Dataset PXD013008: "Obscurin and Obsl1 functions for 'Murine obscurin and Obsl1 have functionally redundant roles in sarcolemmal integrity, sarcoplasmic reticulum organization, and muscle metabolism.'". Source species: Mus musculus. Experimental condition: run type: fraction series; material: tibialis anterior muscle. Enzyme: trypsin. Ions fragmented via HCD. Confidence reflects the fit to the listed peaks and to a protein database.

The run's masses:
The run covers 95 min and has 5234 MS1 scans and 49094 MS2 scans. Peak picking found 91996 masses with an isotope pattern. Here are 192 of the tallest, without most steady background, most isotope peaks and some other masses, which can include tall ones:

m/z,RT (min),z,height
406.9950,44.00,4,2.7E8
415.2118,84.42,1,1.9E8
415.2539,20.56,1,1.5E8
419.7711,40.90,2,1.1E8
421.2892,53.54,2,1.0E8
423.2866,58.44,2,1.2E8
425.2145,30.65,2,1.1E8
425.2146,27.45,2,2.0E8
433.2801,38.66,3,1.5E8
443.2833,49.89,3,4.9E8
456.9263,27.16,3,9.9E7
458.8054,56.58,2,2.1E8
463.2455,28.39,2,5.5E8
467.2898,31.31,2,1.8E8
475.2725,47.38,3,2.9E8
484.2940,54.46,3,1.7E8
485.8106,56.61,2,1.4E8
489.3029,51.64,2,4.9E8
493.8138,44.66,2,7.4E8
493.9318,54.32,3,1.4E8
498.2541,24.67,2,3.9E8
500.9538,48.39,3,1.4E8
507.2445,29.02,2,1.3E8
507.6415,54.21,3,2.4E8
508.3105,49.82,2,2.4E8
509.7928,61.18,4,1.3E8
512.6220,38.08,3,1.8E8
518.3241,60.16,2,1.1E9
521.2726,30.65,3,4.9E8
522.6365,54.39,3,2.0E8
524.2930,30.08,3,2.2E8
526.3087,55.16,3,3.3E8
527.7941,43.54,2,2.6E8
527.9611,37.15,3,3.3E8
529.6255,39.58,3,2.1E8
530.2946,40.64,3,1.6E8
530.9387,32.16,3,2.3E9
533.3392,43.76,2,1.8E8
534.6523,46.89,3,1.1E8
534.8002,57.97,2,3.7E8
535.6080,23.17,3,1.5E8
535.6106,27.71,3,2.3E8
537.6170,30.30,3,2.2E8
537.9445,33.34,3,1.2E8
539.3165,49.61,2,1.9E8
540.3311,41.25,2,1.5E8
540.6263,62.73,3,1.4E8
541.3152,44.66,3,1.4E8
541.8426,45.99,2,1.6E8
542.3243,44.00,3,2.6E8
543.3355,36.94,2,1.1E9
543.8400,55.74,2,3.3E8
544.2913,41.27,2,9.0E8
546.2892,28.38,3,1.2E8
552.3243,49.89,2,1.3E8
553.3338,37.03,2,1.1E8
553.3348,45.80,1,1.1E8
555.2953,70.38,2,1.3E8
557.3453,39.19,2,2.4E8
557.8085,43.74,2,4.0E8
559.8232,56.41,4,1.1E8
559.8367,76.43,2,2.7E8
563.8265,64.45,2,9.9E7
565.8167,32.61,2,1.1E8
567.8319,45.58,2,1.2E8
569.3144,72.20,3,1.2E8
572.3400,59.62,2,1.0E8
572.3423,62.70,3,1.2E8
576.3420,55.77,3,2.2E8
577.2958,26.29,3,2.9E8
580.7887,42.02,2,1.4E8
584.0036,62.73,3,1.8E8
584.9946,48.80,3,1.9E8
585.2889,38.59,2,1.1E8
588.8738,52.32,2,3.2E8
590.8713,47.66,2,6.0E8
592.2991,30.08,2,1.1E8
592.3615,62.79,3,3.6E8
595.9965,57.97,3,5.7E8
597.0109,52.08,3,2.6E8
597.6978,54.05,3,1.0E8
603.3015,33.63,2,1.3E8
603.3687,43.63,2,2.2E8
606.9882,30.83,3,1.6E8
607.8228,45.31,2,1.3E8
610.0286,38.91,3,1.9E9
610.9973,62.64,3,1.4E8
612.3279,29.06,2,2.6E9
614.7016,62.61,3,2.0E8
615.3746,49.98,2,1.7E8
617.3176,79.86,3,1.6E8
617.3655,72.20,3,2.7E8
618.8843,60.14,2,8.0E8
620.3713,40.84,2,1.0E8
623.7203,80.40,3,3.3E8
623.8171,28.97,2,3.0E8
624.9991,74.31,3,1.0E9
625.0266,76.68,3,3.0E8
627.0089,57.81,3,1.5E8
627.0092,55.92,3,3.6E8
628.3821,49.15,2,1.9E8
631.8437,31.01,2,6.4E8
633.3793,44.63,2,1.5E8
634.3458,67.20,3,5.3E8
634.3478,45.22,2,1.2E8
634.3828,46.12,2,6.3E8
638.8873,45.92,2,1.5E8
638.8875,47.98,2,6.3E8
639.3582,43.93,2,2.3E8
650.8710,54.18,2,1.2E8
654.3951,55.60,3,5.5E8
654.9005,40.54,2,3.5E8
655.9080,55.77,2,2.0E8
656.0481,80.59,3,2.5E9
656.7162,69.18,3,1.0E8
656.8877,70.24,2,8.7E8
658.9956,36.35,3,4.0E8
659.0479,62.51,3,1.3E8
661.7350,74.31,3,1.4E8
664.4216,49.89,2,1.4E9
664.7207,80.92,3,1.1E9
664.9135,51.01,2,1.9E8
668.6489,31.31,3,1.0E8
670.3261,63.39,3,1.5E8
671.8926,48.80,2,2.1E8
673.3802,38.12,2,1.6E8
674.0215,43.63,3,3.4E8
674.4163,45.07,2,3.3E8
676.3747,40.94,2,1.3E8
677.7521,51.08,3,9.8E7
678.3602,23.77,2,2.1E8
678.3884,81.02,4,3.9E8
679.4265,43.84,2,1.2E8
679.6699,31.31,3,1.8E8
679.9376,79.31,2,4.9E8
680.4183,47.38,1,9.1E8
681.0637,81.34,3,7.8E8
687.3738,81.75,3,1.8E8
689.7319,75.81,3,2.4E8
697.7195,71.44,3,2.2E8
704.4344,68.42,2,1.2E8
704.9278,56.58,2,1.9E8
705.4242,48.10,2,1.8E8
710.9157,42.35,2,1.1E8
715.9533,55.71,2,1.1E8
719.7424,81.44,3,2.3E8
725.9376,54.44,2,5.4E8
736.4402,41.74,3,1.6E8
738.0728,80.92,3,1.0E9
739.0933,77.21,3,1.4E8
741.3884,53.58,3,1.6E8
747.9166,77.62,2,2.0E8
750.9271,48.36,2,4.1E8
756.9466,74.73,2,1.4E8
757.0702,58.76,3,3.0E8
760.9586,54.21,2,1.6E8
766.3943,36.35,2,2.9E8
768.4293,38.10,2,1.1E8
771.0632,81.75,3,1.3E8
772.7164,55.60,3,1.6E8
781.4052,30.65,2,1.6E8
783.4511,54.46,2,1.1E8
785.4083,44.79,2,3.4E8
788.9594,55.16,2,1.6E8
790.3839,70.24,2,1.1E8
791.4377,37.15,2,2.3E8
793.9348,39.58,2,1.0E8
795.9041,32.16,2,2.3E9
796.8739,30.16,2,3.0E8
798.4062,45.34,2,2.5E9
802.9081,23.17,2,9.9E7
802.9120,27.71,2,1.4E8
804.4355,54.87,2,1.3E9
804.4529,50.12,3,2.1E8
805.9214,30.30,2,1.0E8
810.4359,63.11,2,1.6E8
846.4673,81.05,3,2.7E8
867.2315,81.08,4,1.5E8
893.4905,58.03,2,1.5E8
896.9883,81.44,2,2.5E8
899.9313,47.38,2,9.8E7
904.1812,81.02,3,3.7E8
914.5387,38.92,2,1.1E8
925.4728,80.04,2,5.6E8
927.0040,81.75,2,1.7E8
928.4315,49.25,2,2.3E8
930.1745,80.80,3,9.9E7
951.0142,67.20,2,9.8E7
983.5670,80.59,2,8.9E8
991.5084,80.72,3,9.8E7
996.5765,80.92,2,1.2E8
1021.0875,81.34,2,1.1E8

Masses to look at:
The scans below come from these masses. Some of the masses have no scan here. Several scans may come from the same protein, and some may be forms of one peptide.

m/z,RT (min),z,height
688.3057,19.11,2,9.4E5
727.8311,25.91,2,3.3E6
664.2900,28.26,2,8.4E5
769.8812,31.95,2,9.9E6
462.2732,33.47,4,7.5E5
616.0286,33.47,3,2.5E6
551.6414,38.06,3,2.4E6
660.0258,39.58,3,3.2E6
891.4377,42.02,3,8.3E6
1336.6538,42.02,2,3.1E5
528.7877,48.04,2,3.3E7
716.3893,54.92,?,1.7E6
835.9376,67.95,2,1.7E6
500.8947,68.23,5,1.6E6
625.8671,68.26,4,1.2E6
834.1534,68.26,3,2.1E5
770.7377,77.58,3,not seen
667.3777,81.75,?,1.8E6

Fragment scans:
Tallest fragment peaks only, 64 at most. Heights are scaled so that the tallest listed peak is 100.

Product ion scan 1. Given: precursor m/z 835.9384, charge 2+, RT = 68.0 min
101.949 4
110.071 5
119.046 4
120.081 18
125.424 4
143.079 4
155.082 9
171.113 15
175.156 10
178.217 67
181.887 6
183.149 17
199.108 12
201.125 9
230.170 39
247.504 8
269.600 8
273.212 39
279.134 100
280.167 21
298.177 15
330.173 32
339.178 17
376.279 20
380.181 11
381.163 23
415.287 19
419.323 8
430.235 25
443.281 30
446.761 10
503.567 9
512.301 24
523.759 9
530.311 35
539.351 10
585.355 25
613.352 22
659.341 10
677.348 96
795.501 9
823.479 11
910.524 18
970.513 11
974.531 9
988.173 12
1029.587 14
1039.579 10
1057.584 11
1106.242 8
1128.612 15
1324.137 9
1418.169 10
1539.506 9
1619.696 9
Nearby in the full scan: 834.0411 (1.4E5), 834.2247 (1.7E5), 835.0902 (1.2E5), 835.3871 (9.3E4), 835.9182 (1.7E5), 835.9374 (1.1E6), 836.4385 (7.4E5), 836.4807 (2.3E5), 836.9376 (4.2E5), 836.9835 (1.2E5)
Ion assignments: 279.134 y2 +PY; 380.181 y3 +T; 443.281 b3 +[TMT6plex]-GGV; 530.311 b4 +S; 677.348 b5 +M[Oxidation]; 512.301 b4-H2O; 613.352 b5-CH4SO; 659.341 b5-H2O; 910.524 b8-CH4SO; 1057.584 b9-CH4SO; 415.287 a3; 280.167 int. PLS-H2O; 298.177 int. PLS; 120.081 Imm-F; 230.170 intact tag
Candidate: [TMT6plex]-GGVSM[Oxidation]PLSFAVTPY (prob. 0.80)
Protein: Myomesin-1 (Myom1, Q62234), if the peptide is right

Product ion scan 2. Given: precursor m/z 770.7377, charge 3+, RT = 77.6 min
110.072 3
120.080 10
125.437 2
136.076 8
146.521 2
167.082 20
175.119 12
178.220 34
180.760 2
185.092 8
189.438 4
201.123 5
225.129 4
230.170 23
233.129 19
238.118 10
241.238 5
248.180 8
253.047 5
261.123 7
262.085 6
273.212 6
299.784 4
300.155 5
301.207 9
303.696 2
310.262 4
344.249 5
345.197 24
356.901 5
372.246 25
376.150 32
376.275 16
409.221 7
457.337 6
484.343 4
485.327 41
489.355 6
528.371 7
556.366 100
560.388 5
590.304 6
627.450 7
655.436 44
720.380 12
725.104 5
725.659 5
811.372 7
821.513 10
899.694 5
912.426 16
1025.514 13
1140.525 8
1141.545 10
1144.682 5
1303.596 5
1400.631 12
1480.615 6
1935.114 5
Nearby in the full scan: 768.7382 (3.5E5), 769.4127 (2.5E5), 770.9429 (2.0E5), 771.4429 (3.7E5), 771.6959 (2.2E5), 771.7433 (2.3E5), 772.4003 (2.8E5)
Ion assignments: 175.119 y1 +R; 409.221 y3 +SF; 811.372 y6 +C[Carbamidomethyl]LE; 912.426 y7 +T; 1025.514 y8 +I; 1140.525 y9 +D; 1303.596 y10 +Y; 1400.631 y11 +P; 301.207 b1 +[TMT6plex]-A; 372.246 b2 +A; 485.327 b3 +I; 556.366 b4 +A; 655.436 b5 +V; 261.123 y4-NH3++; 821.513 b7-H2O; 273.212 a1; 344.249 a2; 457.337 a3; 528.371 a4; 167.082 int. PS-H2O; 185.092 int. PS; 262.085 int. TC[Carbamidomethyl]; 376.150 int. PYD; 120.080 Imm-F; 136.076 Imm-Y; 230.170 intact tag
Candidate: [TMT6plex]-AAIAVPSAPYDITC[Carbamidomethyl]LESFR (prob. 0.99)
Protein: a variant or close relative of Myomesin-1 (Myom1, Q62234)

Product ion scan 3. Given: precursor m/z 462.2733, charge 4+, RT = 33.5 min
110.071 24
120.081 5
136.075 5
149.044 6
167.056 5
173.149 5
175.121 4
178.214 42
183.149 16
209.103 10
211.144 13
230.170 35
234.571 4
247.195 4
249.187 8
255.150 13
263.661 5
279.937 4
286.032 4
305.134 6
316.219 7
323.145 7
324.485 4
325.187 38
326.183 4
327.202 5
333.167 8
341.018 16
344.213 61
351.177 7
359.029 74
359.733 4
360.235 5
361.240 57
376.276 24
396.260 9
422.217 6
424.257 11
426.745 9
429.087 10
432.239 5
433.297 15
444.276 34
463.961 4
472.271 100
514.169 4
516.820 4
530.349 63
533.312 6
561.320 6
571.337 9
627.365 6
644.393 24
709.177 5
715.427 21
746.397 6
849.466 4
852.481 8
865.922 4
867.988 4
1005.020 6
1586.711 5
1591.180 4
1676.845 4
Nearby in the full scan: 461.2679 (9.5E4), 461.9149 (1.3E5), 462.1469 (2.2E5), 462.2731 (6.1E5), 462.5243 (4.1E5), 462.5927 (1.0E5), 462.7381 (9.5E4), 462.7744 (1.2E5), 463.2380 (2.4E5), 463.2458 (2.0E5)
Ion assignments: 376.276 y1 +K[TMT6plex]; 433.297 y2 +G; 530.349 y3 +P; 644.393 y4 +N; 715.427 y5 +A; 852.481 y6 +H; 426.745 y6++; 344.213 b1 +[TMT6plex]-N; 472.271 b2 +Q; 571.337 b3 +V; 627.365 y4-NH3; 316.219 a1; 444.276 a2; 183.149 int. PI-CO; 209.103 int. HA; 211.144 int. PI; 323.145 int. HAN; 325.187 int. QVP; 327.202 int. INV; 351.177 int. NVH; 422.217 int. NVHA; 424.257 int. VPIN; 110.071 Imm-H; 230.170 intact tag
Candidate: [TMT6plex]-NQVPINVHANPGK[TMT6plex] (prob. 0.99)
Protein: Myomesin-1 (Myom1, Q62234)

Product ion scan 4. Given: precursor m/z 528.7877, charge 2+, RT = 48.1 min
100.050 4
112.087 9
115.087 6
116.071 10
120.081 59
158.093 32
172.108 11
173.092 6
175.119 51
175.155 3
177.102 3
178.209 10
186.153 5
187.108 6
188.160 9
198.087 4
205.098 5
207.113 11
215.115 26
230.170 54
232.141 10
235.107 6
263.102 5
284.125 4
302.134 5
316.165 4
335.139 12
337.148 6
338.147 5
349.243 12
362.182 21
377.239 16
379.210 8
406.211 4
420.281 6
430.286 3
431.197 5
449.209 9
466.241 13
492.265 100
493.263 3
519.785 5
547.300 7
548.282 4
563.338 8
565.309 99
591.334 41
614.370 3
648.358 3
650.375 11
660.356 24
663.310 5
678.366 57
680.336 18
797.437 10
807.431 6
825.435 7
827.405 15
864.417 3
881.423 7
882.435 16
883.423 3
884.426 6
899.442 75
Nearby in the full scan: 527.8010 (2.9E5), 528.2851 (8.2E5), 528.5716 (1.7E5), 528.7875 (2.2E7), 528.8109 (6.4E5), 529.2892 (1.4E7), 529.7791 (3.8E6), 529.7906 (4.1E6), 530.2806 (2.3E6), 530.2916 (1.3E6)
Ion assignments: 175.119 y1 +R; 232.141 y2 +G; 379.210 y3 +F; 466.241 y4 +S; 565.309 y5 +V; 680.336 y6 +D; 377.239 b1 +[TMT6plex]-F; 492.265 b2 +D; 591.334 b3 +V; 678.366 b4 +S; 825.435 b5 +F; 158.093 y1-NH3; 215.115 y2-NH3; 362.182 y3-NH3; 547.300 y5-H2O; 548.282 y5-NH3; 663.310 y6-NH3; 660.356 b4-H2O; 807.431 b5-H2O; 349.243 a1; 563.338 a3; 650.375 a4; 797.437 a5; 519.785 p-H2O++; 177.102 int. FG-CO; 187.108 int. VS; 205.098 int. FG; 207.113 int. SF-CO; 235.107 int. SF; 284.125 int. DVS-H2O; 302.134 int. DVS; 112.087 Imm-R-NH3; 120.081 Imm-F; 230.170 intact tag
Candidate: [TMT6plex]-FDVSFGR (prob. 0.99)
Protein: Myomesin-1 (Myom1, Q62234)

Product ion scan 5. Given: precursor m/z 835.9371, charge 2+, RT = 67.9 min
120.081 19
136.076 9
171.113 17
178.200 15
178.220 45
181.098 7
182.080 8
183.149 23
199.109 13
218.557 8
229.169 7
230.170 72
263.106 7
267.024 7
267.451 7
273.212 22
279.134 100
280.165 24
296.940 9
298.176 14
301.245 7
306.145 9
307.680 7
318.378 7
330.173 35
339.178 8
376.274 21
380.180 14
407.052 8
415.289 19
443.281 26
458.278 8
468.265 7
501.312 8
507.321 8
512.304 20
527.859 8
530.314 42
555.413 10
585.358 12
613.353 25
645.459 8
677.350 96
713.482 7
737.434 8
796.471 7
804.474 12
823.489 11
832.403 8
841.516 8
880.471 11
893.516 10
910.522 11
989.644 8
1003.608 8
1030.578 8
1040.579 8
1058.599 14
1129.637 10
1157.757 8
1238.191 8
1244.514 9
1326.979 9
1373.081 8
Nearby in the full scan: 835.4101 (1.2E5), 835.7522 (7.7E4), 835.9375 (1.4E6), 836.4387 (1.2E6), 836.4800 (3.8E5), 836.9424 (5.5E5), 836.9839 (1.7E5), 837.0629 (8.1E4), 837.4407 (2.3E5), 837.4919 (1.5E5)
Ion assignments: 182.080 y1 +Y; 279.134 y2 +P; 380.180 y3 +T; 443.281 b3 +[TMT6plex]-GGV; 530.314 b4 +S; 677.350 b5 +M[Oxidation]; 512.304 b4-H2O; 613.353 b5-CH4SO; 823.489 b7-CH4SO; 910.522 b8-CH4SO; 415.289 a3; 280.165 int. PLS-H2O; 298.176 int. PLS; 306.145 int. SFA; 120.081 Imm-F; 136.076 Imm-Y; 230.170 intact tag
Candidate: [TMT6plex]-GGVSM[Oxidation]PLSFAVTPY (prob. 0.65)
Protein: Myomesin-1 (Myom1, Q62234), if the peptide is right

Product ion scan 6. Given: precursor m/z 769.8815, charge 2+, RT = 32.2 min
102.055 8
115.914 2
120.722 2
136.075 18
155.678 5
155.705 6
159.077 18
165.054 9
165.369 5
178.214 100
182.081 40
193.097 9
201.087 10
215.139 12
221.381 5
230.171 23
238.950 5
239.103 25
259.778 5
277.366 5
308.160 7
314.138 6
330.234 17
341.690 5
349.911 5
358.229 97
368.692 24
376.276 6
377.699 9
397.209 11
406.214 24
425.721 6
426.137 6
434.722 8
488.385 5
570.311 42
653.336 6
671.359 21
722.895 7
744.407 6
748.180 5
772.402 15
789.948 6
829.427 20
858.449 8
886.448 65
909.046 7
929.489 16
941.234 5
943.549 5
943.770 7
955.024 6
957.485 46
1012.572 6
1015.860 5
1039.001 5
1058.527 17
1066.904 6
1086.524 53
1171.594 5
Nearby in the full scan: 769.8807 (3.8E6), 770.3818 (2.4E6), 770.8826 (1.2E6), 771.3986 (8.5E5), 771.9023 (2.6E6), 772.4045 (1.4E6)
Ion assignments: 182.081 y1 +Y; 239.103 y2 +G; 358.229 b1 +[TMT6plex]-Q; 570.311 b3 +PD; 671.359 b4 +T; 772.402 b5 +T; 829.427 b6 +G; 886.448 b7 +G; 957.485 b8 +A; 1086.524 b9 +E; 330.234 a1; 744.407 a5; 858.449 a7; 929.489 a8; 1058.527 a9; 159.077 int. TG; 201.087 int. AE; 215.139 int. IT; 102.055 Imm-E; 136.075 Imm-Y; 230.171 intact tag
Candidate: [TMT6plex]-QPDTTGGAEITGY (prob. 0.99)
Protein: Myomesin-1 (Myom1, Q62234)

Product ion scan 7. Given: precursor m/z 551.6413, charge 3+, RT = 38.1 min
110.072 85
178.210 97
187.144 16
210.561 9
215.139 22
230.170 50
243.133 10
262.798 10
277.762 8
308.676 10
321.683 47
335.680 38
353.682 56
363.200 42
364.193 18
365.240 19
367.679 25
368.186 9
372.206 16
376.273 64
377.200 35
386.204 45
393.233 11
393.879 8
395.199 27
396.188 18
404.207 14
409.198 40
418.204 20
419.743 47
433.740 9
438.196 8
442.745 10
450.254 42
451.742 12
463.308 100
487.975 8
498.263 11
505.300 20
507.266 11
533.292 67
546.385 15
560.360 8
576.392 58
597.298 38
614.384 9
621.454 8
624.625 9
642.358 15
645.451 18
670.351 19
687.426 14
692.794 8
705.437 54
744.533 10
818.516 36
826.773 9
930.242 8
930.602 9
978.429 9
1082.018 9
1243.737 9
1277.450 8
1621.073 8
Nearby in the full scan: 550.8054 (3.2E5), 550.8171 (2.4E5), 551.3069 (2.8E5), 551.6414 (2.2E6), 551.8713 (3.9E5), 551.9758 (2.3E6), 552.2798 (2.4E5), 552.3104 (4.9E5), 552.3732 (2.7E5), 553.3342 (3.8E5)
Ion assignments: 376.273 y1 +K[TMT6plex]; 463.308 y2 +S; 576.392 y3 +I; 705.437 y4 +E; 818.516 y5 +L; 393.233 b1 +[TMT6plex]-Y; 450.254 b2 +G; 597.298 b3 +M[Oxidation]; 367.679 b4++ +H; 418.204 b5++ +T; 687.426 y4-H2O; 533.292 b3-CH4SO; 670.351 b4-CH4SO; 409.198 b5-H2O++; 365.240 a1; 110.072 Imm-H; 230.170 intact tag
Candidate: [TMT6plex]-YGM[Oxidation]HTLEISK[TMT6plex] (prob. 0.99)
Protein: Myomesin-1 (Myom1, Q62234)

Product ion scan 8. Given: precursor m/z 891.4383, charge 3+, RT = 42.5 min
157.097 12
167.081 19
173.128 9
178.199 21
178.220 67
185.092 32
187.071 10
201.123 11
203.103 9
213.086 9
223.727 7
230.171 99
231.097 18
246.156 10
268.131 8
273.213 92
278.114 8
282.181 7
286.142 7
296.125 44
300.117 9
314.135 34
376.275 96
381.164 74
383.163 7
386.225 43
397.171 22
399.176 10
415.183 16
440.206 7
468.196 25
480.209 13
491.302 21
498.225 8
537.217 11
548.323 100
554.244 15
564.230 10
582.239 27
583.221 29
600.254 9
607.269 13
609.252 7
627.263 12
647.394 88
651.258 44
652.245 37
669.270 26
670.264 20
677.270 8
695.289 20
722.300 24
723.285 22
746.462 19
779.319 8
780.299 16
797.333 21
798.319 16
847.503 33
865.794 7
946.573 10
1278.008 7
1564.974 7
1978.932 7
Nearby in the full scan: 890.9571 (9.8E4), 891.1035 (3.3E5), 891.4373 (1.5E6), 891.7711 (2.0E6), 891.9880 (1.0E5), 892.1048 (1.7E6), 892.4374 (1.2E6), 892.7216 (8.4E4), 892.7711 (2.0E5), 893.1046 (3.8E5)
Ion assignments: 376.275 y1 +K[TMT6plex]; 491.302 y2 +D; 246.156 y2++; 548.323 y3 +G; 647.394 y4 +V; 746.462 y5 +V; 847.503 y6 +T; 946.573 y7 +V; 381.164 b1 +[TMT6plex]-C[Trioxidation]; 468.196 b2 +S; 582.239 b3 +N; 669.270 b4 +S; 797.333 b6 +AG; 564.230 b3-H2O; 651.258 b4-H2O; 652.245 b4-NH3; 722.300 b5-H2O; 723.285 b5-NH3; 779.319 b6-H2O; 780.299 b6-NH3; 440.206 a2; 554.244 a3; 157.097 int. GV; 167.081 int. PS-H2O; 173.128 int. VT-CO; 185.092 int. PS; 187.071 int. GE; 201.123 int. VT; 203.103 int. TT; 213.086 int. ET-H2O; 231.097 int. ET; 268.131 int. VGE-H2O; 286.142 int. VGE; 296.125 int. EPS-H2O; 314.135 int. EPS; 415.183 int. PSET; 230.171 intact tag
Candidate: [TMT6plex]-C[Trioxidation]SNSAGVGEPSETTEVTVVGDK[TMT6plex] (prob. 0.90)
Protein: Myomesin-1 (Myom1, Q62234)

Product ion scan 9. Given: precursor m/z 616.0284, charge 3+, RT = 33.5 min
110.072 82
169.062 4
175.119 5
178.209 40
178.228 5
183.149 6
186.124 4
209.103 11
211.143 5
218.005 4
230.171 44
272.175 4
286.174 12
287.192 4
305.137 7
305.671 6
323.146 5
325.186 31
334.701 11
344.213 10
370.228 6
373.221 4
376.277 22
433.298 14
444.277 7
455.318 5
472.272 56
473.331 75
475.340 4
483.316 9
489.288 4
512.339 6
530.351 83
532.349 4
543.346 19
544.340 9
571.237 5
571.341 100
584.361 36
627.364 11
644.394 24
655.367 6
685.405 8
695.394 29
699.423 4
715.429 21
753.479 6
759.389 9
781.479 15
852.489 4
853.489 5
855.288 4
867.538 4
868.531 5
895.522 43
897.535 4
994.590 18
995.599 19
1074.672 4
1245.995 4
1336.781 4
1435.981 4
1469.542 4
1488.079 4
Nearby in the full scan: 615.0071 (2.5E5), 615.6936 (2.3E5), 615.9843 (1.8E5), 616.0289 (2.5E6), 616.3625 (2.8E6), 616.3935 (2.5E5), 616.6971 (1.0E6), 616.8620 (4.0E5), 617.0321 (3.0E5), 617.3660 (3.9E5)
The same neutral mass as scan 3, in a different charge state and at about the same time. Recurring here: that scan's b2, b3, y1, y2, y3, y4, y5 and y6.
Ion assignments: 376.277 y1 +K[TMT6plex]; 433.298 y2 +G; 530.351 y3 +P; 644.394 y4 +N; 715.429 y5 +A; 852.489 y6 +H; 344.213 b1 +[TMT6plex]-N; 472.272 b2 +Q; 571.341 b3 +V; 781.479 b5 +PI; 895.522 b6 +N; 994.590 b7 +V; 512.339 y3-H2O; 627.364 y4-NH3; 444.277 a2; 543.346 a3; 753.479 a5; 183.149 int. PI-CO; 209.103 int. HA; 211.143 int. PI; 323.146 int. HAN; 325.186 int. QVP; 110.072 Imm-H; 230.171 intact tag; 995.599 b7 13C
Candidate: [TMT6plex]-NQVPINVHANPGK[TMT6plex] (prob. 0.99)
Protein: Myomesin-1 (Myom1, Q62234)

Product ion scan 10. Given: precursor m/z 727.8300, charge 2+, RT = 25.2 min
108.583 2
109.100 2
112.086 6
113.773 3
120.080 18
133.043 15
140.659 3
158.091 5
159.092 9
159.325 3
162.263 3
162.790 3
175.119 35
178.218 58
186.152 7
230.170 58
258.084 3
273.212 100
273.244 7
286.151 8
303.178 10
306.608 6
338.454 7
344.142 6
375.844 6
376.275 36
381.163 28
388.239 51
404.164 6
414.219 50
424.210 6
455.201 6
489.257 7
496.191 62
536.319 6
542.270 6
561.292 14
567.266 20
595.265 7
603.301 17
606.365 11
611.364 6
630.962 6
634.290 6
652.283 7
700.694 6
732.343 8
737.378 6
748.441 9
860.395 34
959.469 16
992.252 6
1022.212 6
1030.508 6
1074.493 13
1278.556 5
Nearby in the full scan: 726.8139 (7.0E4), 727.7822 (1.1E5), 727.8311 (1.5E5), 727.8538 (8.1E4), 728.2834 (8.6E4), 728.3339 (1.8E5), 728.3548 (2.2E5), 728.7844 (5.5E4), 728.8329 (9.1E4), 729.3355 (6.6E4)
Ion assignments: 175.119 y1 +R; 303.178 y2 +Q; 489.257 y3 +W; 603.301 y4 +N; 732.343 y5 +E; 860.395 y7 +GA; 959.469 y8 +V; 1074.493 y9 +D; 381.163 b1 +[TMT6plex]-C[Trioxidation]; 496.191 b2 +D; 595.265 b3 +V; 652.283 b4 +G; 158.091 y1-NH3; 286.151 y2-NH3; 567.266 a3; 112.086 Imm-R-NH3; 159.092 Imm-W; 230.170 intact tag
Candidate: [TMT6plex]-C[Trioxidation]DVGAENWQR (prob. 0.90)
Protein: Myomesin-1 (Myom1, Q62234)

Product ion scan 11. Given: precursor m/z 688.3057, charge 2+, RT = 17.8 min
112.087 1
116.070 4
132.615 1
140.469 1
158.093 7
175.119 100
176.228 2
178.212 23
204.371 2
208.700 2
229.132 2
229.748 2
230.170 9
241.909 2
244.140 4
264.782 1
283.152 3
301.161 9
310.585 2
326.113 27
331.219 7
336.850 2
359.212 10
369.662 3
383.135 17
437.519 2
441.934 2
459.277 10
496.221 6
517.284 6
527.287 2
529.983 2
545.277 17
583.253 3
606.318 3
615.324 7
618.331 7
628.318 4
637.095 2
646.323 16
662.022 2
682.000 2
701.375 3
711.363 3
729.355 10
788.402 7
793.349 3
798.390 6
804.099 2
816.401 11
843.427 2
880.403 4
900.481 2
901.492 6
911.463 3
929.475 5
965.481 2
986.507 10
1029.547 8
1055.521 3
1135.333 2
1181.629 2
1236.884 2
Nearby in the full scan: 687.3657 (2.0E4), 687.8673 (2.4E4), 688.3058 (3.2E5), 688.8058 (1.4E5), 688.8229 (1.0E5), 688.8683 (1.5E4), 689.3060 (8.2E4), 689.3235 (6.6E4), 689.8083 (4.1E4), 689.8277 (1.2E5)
Ion assignments: 175.119 y1 +R; 326.113 y2 +C[Trioxidation]; 383.135 y3 +G; 496.221 y4 +L; 583.253 y5 +S; 359.212 b1 +[TMT6plex]-E; 545.277 b3 +GE; 646.323 b4 +T; 793.349 b5 +M[Oxidation]; 880.403 b6 +S; 158.093 y1-NH3; 628.318 b4-H2O; 929.475 b7-CH4SO; 331.219 a1; 517.284 a3; 618.331 a4; 112.087 Imm-R-NH3; 230.170 intact tag
Candidate: [TMT6plex]-EGETM[Oxidation]SLGC[Trioxidation]R (prob. 0.90)
Protein: Myomesin-1 (Myom1, Q62234)

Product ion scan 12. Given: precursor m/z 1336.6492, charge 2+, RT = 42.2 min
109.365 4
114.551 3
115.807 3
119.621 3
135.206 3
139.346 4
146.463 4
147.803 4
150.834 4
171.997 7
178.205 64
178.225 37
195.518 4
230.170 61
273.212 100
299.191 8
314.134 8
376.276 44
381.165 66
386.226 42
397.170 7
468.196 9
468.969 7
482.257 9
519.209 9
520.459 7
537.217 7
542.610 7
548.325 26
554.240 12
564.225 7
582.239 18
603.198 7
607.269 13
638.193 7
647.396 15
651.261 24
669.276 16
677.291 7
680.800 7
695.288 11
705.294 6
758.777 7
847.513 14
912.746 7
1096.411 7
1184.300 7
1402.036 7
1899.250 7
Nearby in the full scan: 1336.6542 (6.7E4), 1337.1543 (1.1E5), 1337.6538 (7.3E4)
Ion assignments: 376.276 y1 +K[TMT6plex]; 548.325 y3 +GD; 647.396 y4 +V; 847.513 y6 +TV; 381.165 b1 +[TMT6plex]-C[Trioxidation]; 468.196 b2 +S; 582.239 b3 +N; 669.276 b4 +S; 564.225 b3-H2O; 651.261 b4-H2O; 554.240 a3; 314.134 int. EPS; 230.170 intact tag
Candidate: [TMT6plex]-C[Trioxidation]SNSAGVGEPSETTEVTVVGDK[TMT6plex] (prob. 0.40)
Protein: Myomesin-1 (Myom1, Q62234), if the peptide is right

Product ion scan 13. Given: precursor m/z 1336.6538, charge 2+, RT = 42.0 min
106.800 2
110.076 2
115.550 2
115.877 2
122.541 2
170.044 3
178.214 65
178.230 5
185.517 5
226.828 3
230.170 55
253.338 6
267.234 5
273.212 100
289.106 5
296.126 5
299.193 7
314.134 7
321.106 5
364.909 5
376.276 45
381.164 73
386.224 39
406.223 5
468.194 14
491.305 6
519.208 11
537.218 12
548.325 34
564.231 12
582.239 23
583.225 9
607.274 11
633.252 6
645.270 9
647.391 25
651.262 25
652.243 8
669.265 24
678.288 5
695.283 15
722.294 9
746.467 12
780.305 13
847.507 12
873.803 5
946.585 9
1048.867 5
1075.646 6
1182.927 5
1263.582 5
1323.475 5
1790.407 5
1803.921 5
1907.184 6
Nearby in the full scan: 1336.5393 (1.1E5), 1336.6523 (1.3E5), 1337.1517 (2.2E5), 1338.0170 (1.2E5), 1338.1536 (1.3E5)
The same neutral mass as scan 8, at another charge. Recurring here: that scan's b4, y1, y2, y3, y4, y5, y6 and y7.
Ion assignments: 376.276 y1 +K[TMT6plex]; 491.305 y2 +D; 548.325 y3 +G; 647.391 y4 +V; 746.467 y5 +V; 847.507 y6 +T; 946.585 y7 +V; 381.164 b1 +[TMT6plex]-C[Trioxidation]; 468.194 b2 +S; 582.239 b3 +N; 669.265 b4 +S; 564.231 b3-H2O; 651.262 b4-H2O; 652.243 b4-NH3; 722.294 b5-H2O; 780.305 b6-NH3; 296.126 int. EPS-H2O; 314.134 int. EPS; 645.270 int. PSETTE; 230.170 intact tag
Candidate: [TMT6plex]-C[Trioxidation]SNSAGVGEPSETTEVTVVGDK[TMT6plex] (prob. 0.90)
Protein: Myomesin-1 (Myom1, Q62234)

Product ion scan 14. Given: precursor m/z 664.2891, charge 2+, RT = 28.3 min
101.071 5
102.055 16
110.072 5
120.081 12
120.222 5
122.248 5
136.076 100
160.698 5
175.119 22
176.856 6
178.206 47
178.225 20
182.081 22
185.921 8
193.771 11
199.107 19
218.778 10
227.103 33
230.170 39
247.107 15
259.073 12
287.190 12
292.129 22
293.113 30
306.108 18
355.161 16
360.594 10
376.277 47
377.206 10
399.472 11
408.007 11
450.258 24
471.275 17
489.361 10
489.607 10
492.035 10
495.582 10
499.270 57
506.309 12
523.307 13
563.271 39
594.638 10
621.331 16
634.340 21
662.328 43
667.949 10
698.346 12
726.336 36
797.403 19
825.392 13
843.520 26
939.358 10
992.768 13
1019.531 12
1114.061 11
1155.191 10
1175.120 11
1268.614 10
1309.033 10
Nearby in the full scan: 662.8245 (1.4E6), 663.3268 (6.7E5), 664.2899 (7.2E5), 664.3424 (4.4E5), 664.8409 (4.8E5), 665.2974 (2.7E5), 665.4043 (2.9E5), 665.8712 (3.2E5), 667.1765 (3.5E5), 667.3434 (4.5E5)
Ion assignments: 182.081 y1 +Y; 377.206 b1 +[TMT6plex]-M[Oxidation]; 563.271 b3 +GE; 726.336 b4 +Y; 292.129 y2-H2O; 293.113 y2-NH3; 499.270 b3-CH4SO; 101.071 Imm-Q; 102.055 Imm-E; 136.076 Imm-Y; 230.170 intact tag
Candidate: [TMT6plex]-M[Oxidation]GEYYEQY (prob. 0.98)
Protein: Myomesin-1 (Myom1, Q62234)

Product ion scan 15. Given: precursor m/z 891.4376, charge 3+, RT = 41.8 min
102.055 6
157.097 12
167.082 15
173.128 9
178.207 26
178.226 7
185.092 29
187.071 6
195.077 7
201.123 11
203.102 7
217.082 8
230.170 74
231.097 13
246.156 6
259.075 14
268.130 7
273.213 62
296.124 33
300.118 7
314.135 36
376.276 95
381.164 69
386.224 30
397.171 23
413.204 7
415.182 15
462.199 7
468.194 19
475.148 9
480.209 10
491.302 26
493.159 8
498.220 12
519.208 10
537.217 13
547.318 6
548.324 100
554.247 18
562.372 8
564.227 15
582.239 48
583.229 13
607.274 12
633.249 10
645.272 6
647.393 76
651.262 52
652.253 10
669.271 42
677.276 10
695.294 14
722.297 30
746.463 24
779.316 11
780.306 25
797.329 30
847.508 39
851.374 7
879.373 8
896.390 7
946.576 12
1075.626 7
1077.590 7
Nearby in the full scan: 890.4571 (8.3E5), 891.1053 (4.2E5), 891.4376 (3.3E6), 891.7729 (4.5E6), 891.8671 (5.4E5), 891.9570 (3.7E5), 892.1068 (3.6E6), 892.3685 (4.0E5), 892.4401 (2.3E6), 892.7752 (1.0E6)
The same neutral mass as scan 13, at another charge and at about the same time. Shared peaks include that scan's b4, y1, y2, y3, y4, y5, y6 and y7.
Ion assignments: 376.276 y1 +K[TMT6plex]; 491.302 y2 +D; 246.156 y2++; 548.324 y3 +G; 647.393 y4 +V; 746.463 y5 +V; 847.508 y6 +T; 946.576 y7 +V; 1075.626 y8 +E; 381.164 b1 +[TMT6plex]-C[Trioxidation]; 468.194 b2 +S; 582.239 b3 +N; 669.271 b4 +S; 797.329 b6 +AG; 896.390 b7 +V; 564.227 b3-H2O; 651.262 b4-H2O; 722.297 b5-H2O; 779.316 b6-H2O; 780.306 b6-NH3; 879.373 b7-NH3; 554.247 a3; 157.097 int. GV; 167.082 int. PS-H2O; 173.128 int. VT-CO; 185.092 int. PS; 187.071 int. GE; 201.123 int. VT; 203.102 int. TT; 217.082 int. SE; 231.097 int. ET; 296.124 int. EPS-H2O; 314.135 int. EPS; 415.182 int. PSET; 645.272 int. PSETTE; 102.055 Imm-E; 230.170 intact tag
Candidate: [TMT6plex]-C[Trioxidation]SNSAGVGEPSETTEVTVVGDK[TMT6plex] (prob. 0.90)
Protein: Myomesin-1 (Myom1, Q62234)

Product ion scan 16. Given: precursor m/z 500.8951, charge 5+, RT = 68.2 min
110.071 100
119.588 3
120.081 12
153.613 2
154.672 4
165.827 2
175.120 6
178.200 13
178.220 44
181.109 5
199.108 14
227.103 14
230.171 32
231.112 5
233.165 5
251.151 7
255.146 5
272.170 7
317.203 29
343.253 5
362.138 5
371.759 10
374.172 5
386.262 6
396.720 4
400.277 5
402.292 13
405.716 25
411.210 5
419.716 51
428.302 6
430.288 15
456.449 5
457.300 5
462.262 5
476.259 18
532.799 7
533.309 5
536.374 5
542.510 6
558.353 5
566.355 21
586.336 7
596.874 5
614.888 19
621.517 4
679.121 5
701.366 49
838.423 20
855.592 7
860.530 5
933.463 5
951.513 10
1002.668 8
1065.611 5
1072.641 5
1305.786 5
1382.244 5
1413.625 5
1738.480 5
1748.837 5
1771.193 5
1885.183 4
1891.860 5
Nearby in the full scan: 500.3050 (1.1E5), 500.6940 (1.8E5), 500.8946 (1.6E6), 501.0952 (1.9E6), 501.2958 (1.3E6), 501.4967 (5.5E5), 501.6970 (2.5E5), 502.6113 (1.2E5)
Ion assignments: 175.120 y1 +R; 272.170 y2 +P; 371.759 y4++ +IK[TMT6plex]; 855.592 y5 +I; 428.302 y5++; 1002.668 y6 +F; 566.355 y7++ +E; 614.888 y8++ +P; 343.253 b1 +[TMT6plex]-L; 457.300 b2 +N; 586.336 b3 +E; 701.366 b4 +D; 838.423 b5 +H; 419.716 b5++; 951.513 b6 +L; 476.259 b6++; 532.799 b7++ +L; 255.146 y2-NH3; 411.210 b5-NH3++; 558.353 a3; 199.108 int. PE-CO; 227.103 int. PE; 251.151 int. HL; 374.172 int. PEF; 110.071 Imm-H; 120.081 Imm-F; 230.171 intact tag
Candidate: [TMT6plex]-LNEDHLLHAPEFIIK[TMT6plex]PR (prob. 0.99)
Protein: Myomesin-1 (Myom1, Q62234)

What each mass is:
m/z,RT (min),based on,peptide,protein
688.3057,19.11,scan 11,[TMT6plex]-EGETM[Oxidation]SLGC[Trioxidation]R,Myom1
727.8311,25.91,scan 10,[TMT6plex]-C[Trioxidation]DVGAENWQR,Myom1
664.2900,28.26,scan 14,[TMT6plex]-M[Oxidation]GEYYEQY,Myom1
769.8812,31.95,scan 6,[TMT6plex]-QPDTTGGAEITGY,Myom1
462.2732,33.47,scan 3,[TMT6plex]-NQVPINVHANPGK[TMT6plex],Myom1
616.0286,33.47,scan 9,[TMT6plex]-NQVPINVHANPGK[TMT6plex],Myom1
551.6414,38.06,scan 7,[TMT6plex]-YGM[Oxidation]HTLEISK[TMT6plex],Myom1
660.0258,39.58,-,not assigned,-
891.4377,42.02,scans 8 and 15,[TMT6plex]-C[Trioxidation]SNSAGVGEPSETTEVTVVGDK[TMT6plex],Myom1
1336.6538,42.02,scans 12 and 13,[TMT6plex]-C[Trioxidation]SNSAGVGEPSETTEVTVVGDK[TMT6plex],Myom1
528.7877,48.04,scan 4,[TMT6plex]-FDVSFGR,Myom1
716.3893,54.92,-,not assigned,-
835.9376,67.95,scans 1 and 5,[TMT6plex]-GGVSM[Oxidation]PLSFAVTPY (uncertain),"Myom1, if the peptide is right"
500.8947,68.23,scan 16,[TMT6plex]-LNEDHLLHAPEFIIK[TMT6plex]PR,Myom1
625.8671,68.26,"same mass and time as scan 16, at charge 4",[TMT6plex]-LNEDHLLHAPEFIIK[TMT6plex]PR,Myom1
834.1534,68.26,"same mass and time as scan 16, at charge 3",[TMT6plex]-LNEDHLLHAPEFIIK[TMT6plex]PR,Myom1
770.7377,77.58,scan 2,[TMT6plex]-AAIAVPSAPYDITC[Carbamidomethyl]LESFR,a variant or close relative of Myom1
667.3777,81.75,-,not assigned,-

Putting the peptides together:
- Scans 2, 3, 4, 6, 7, 8, 9, 10, 11, 13, 14, 15 and 16: 10 peptides of Myomesin-1 (Myom1, Q62234) or of its close relatives. Scans 1, 5 and 12 may belong here too.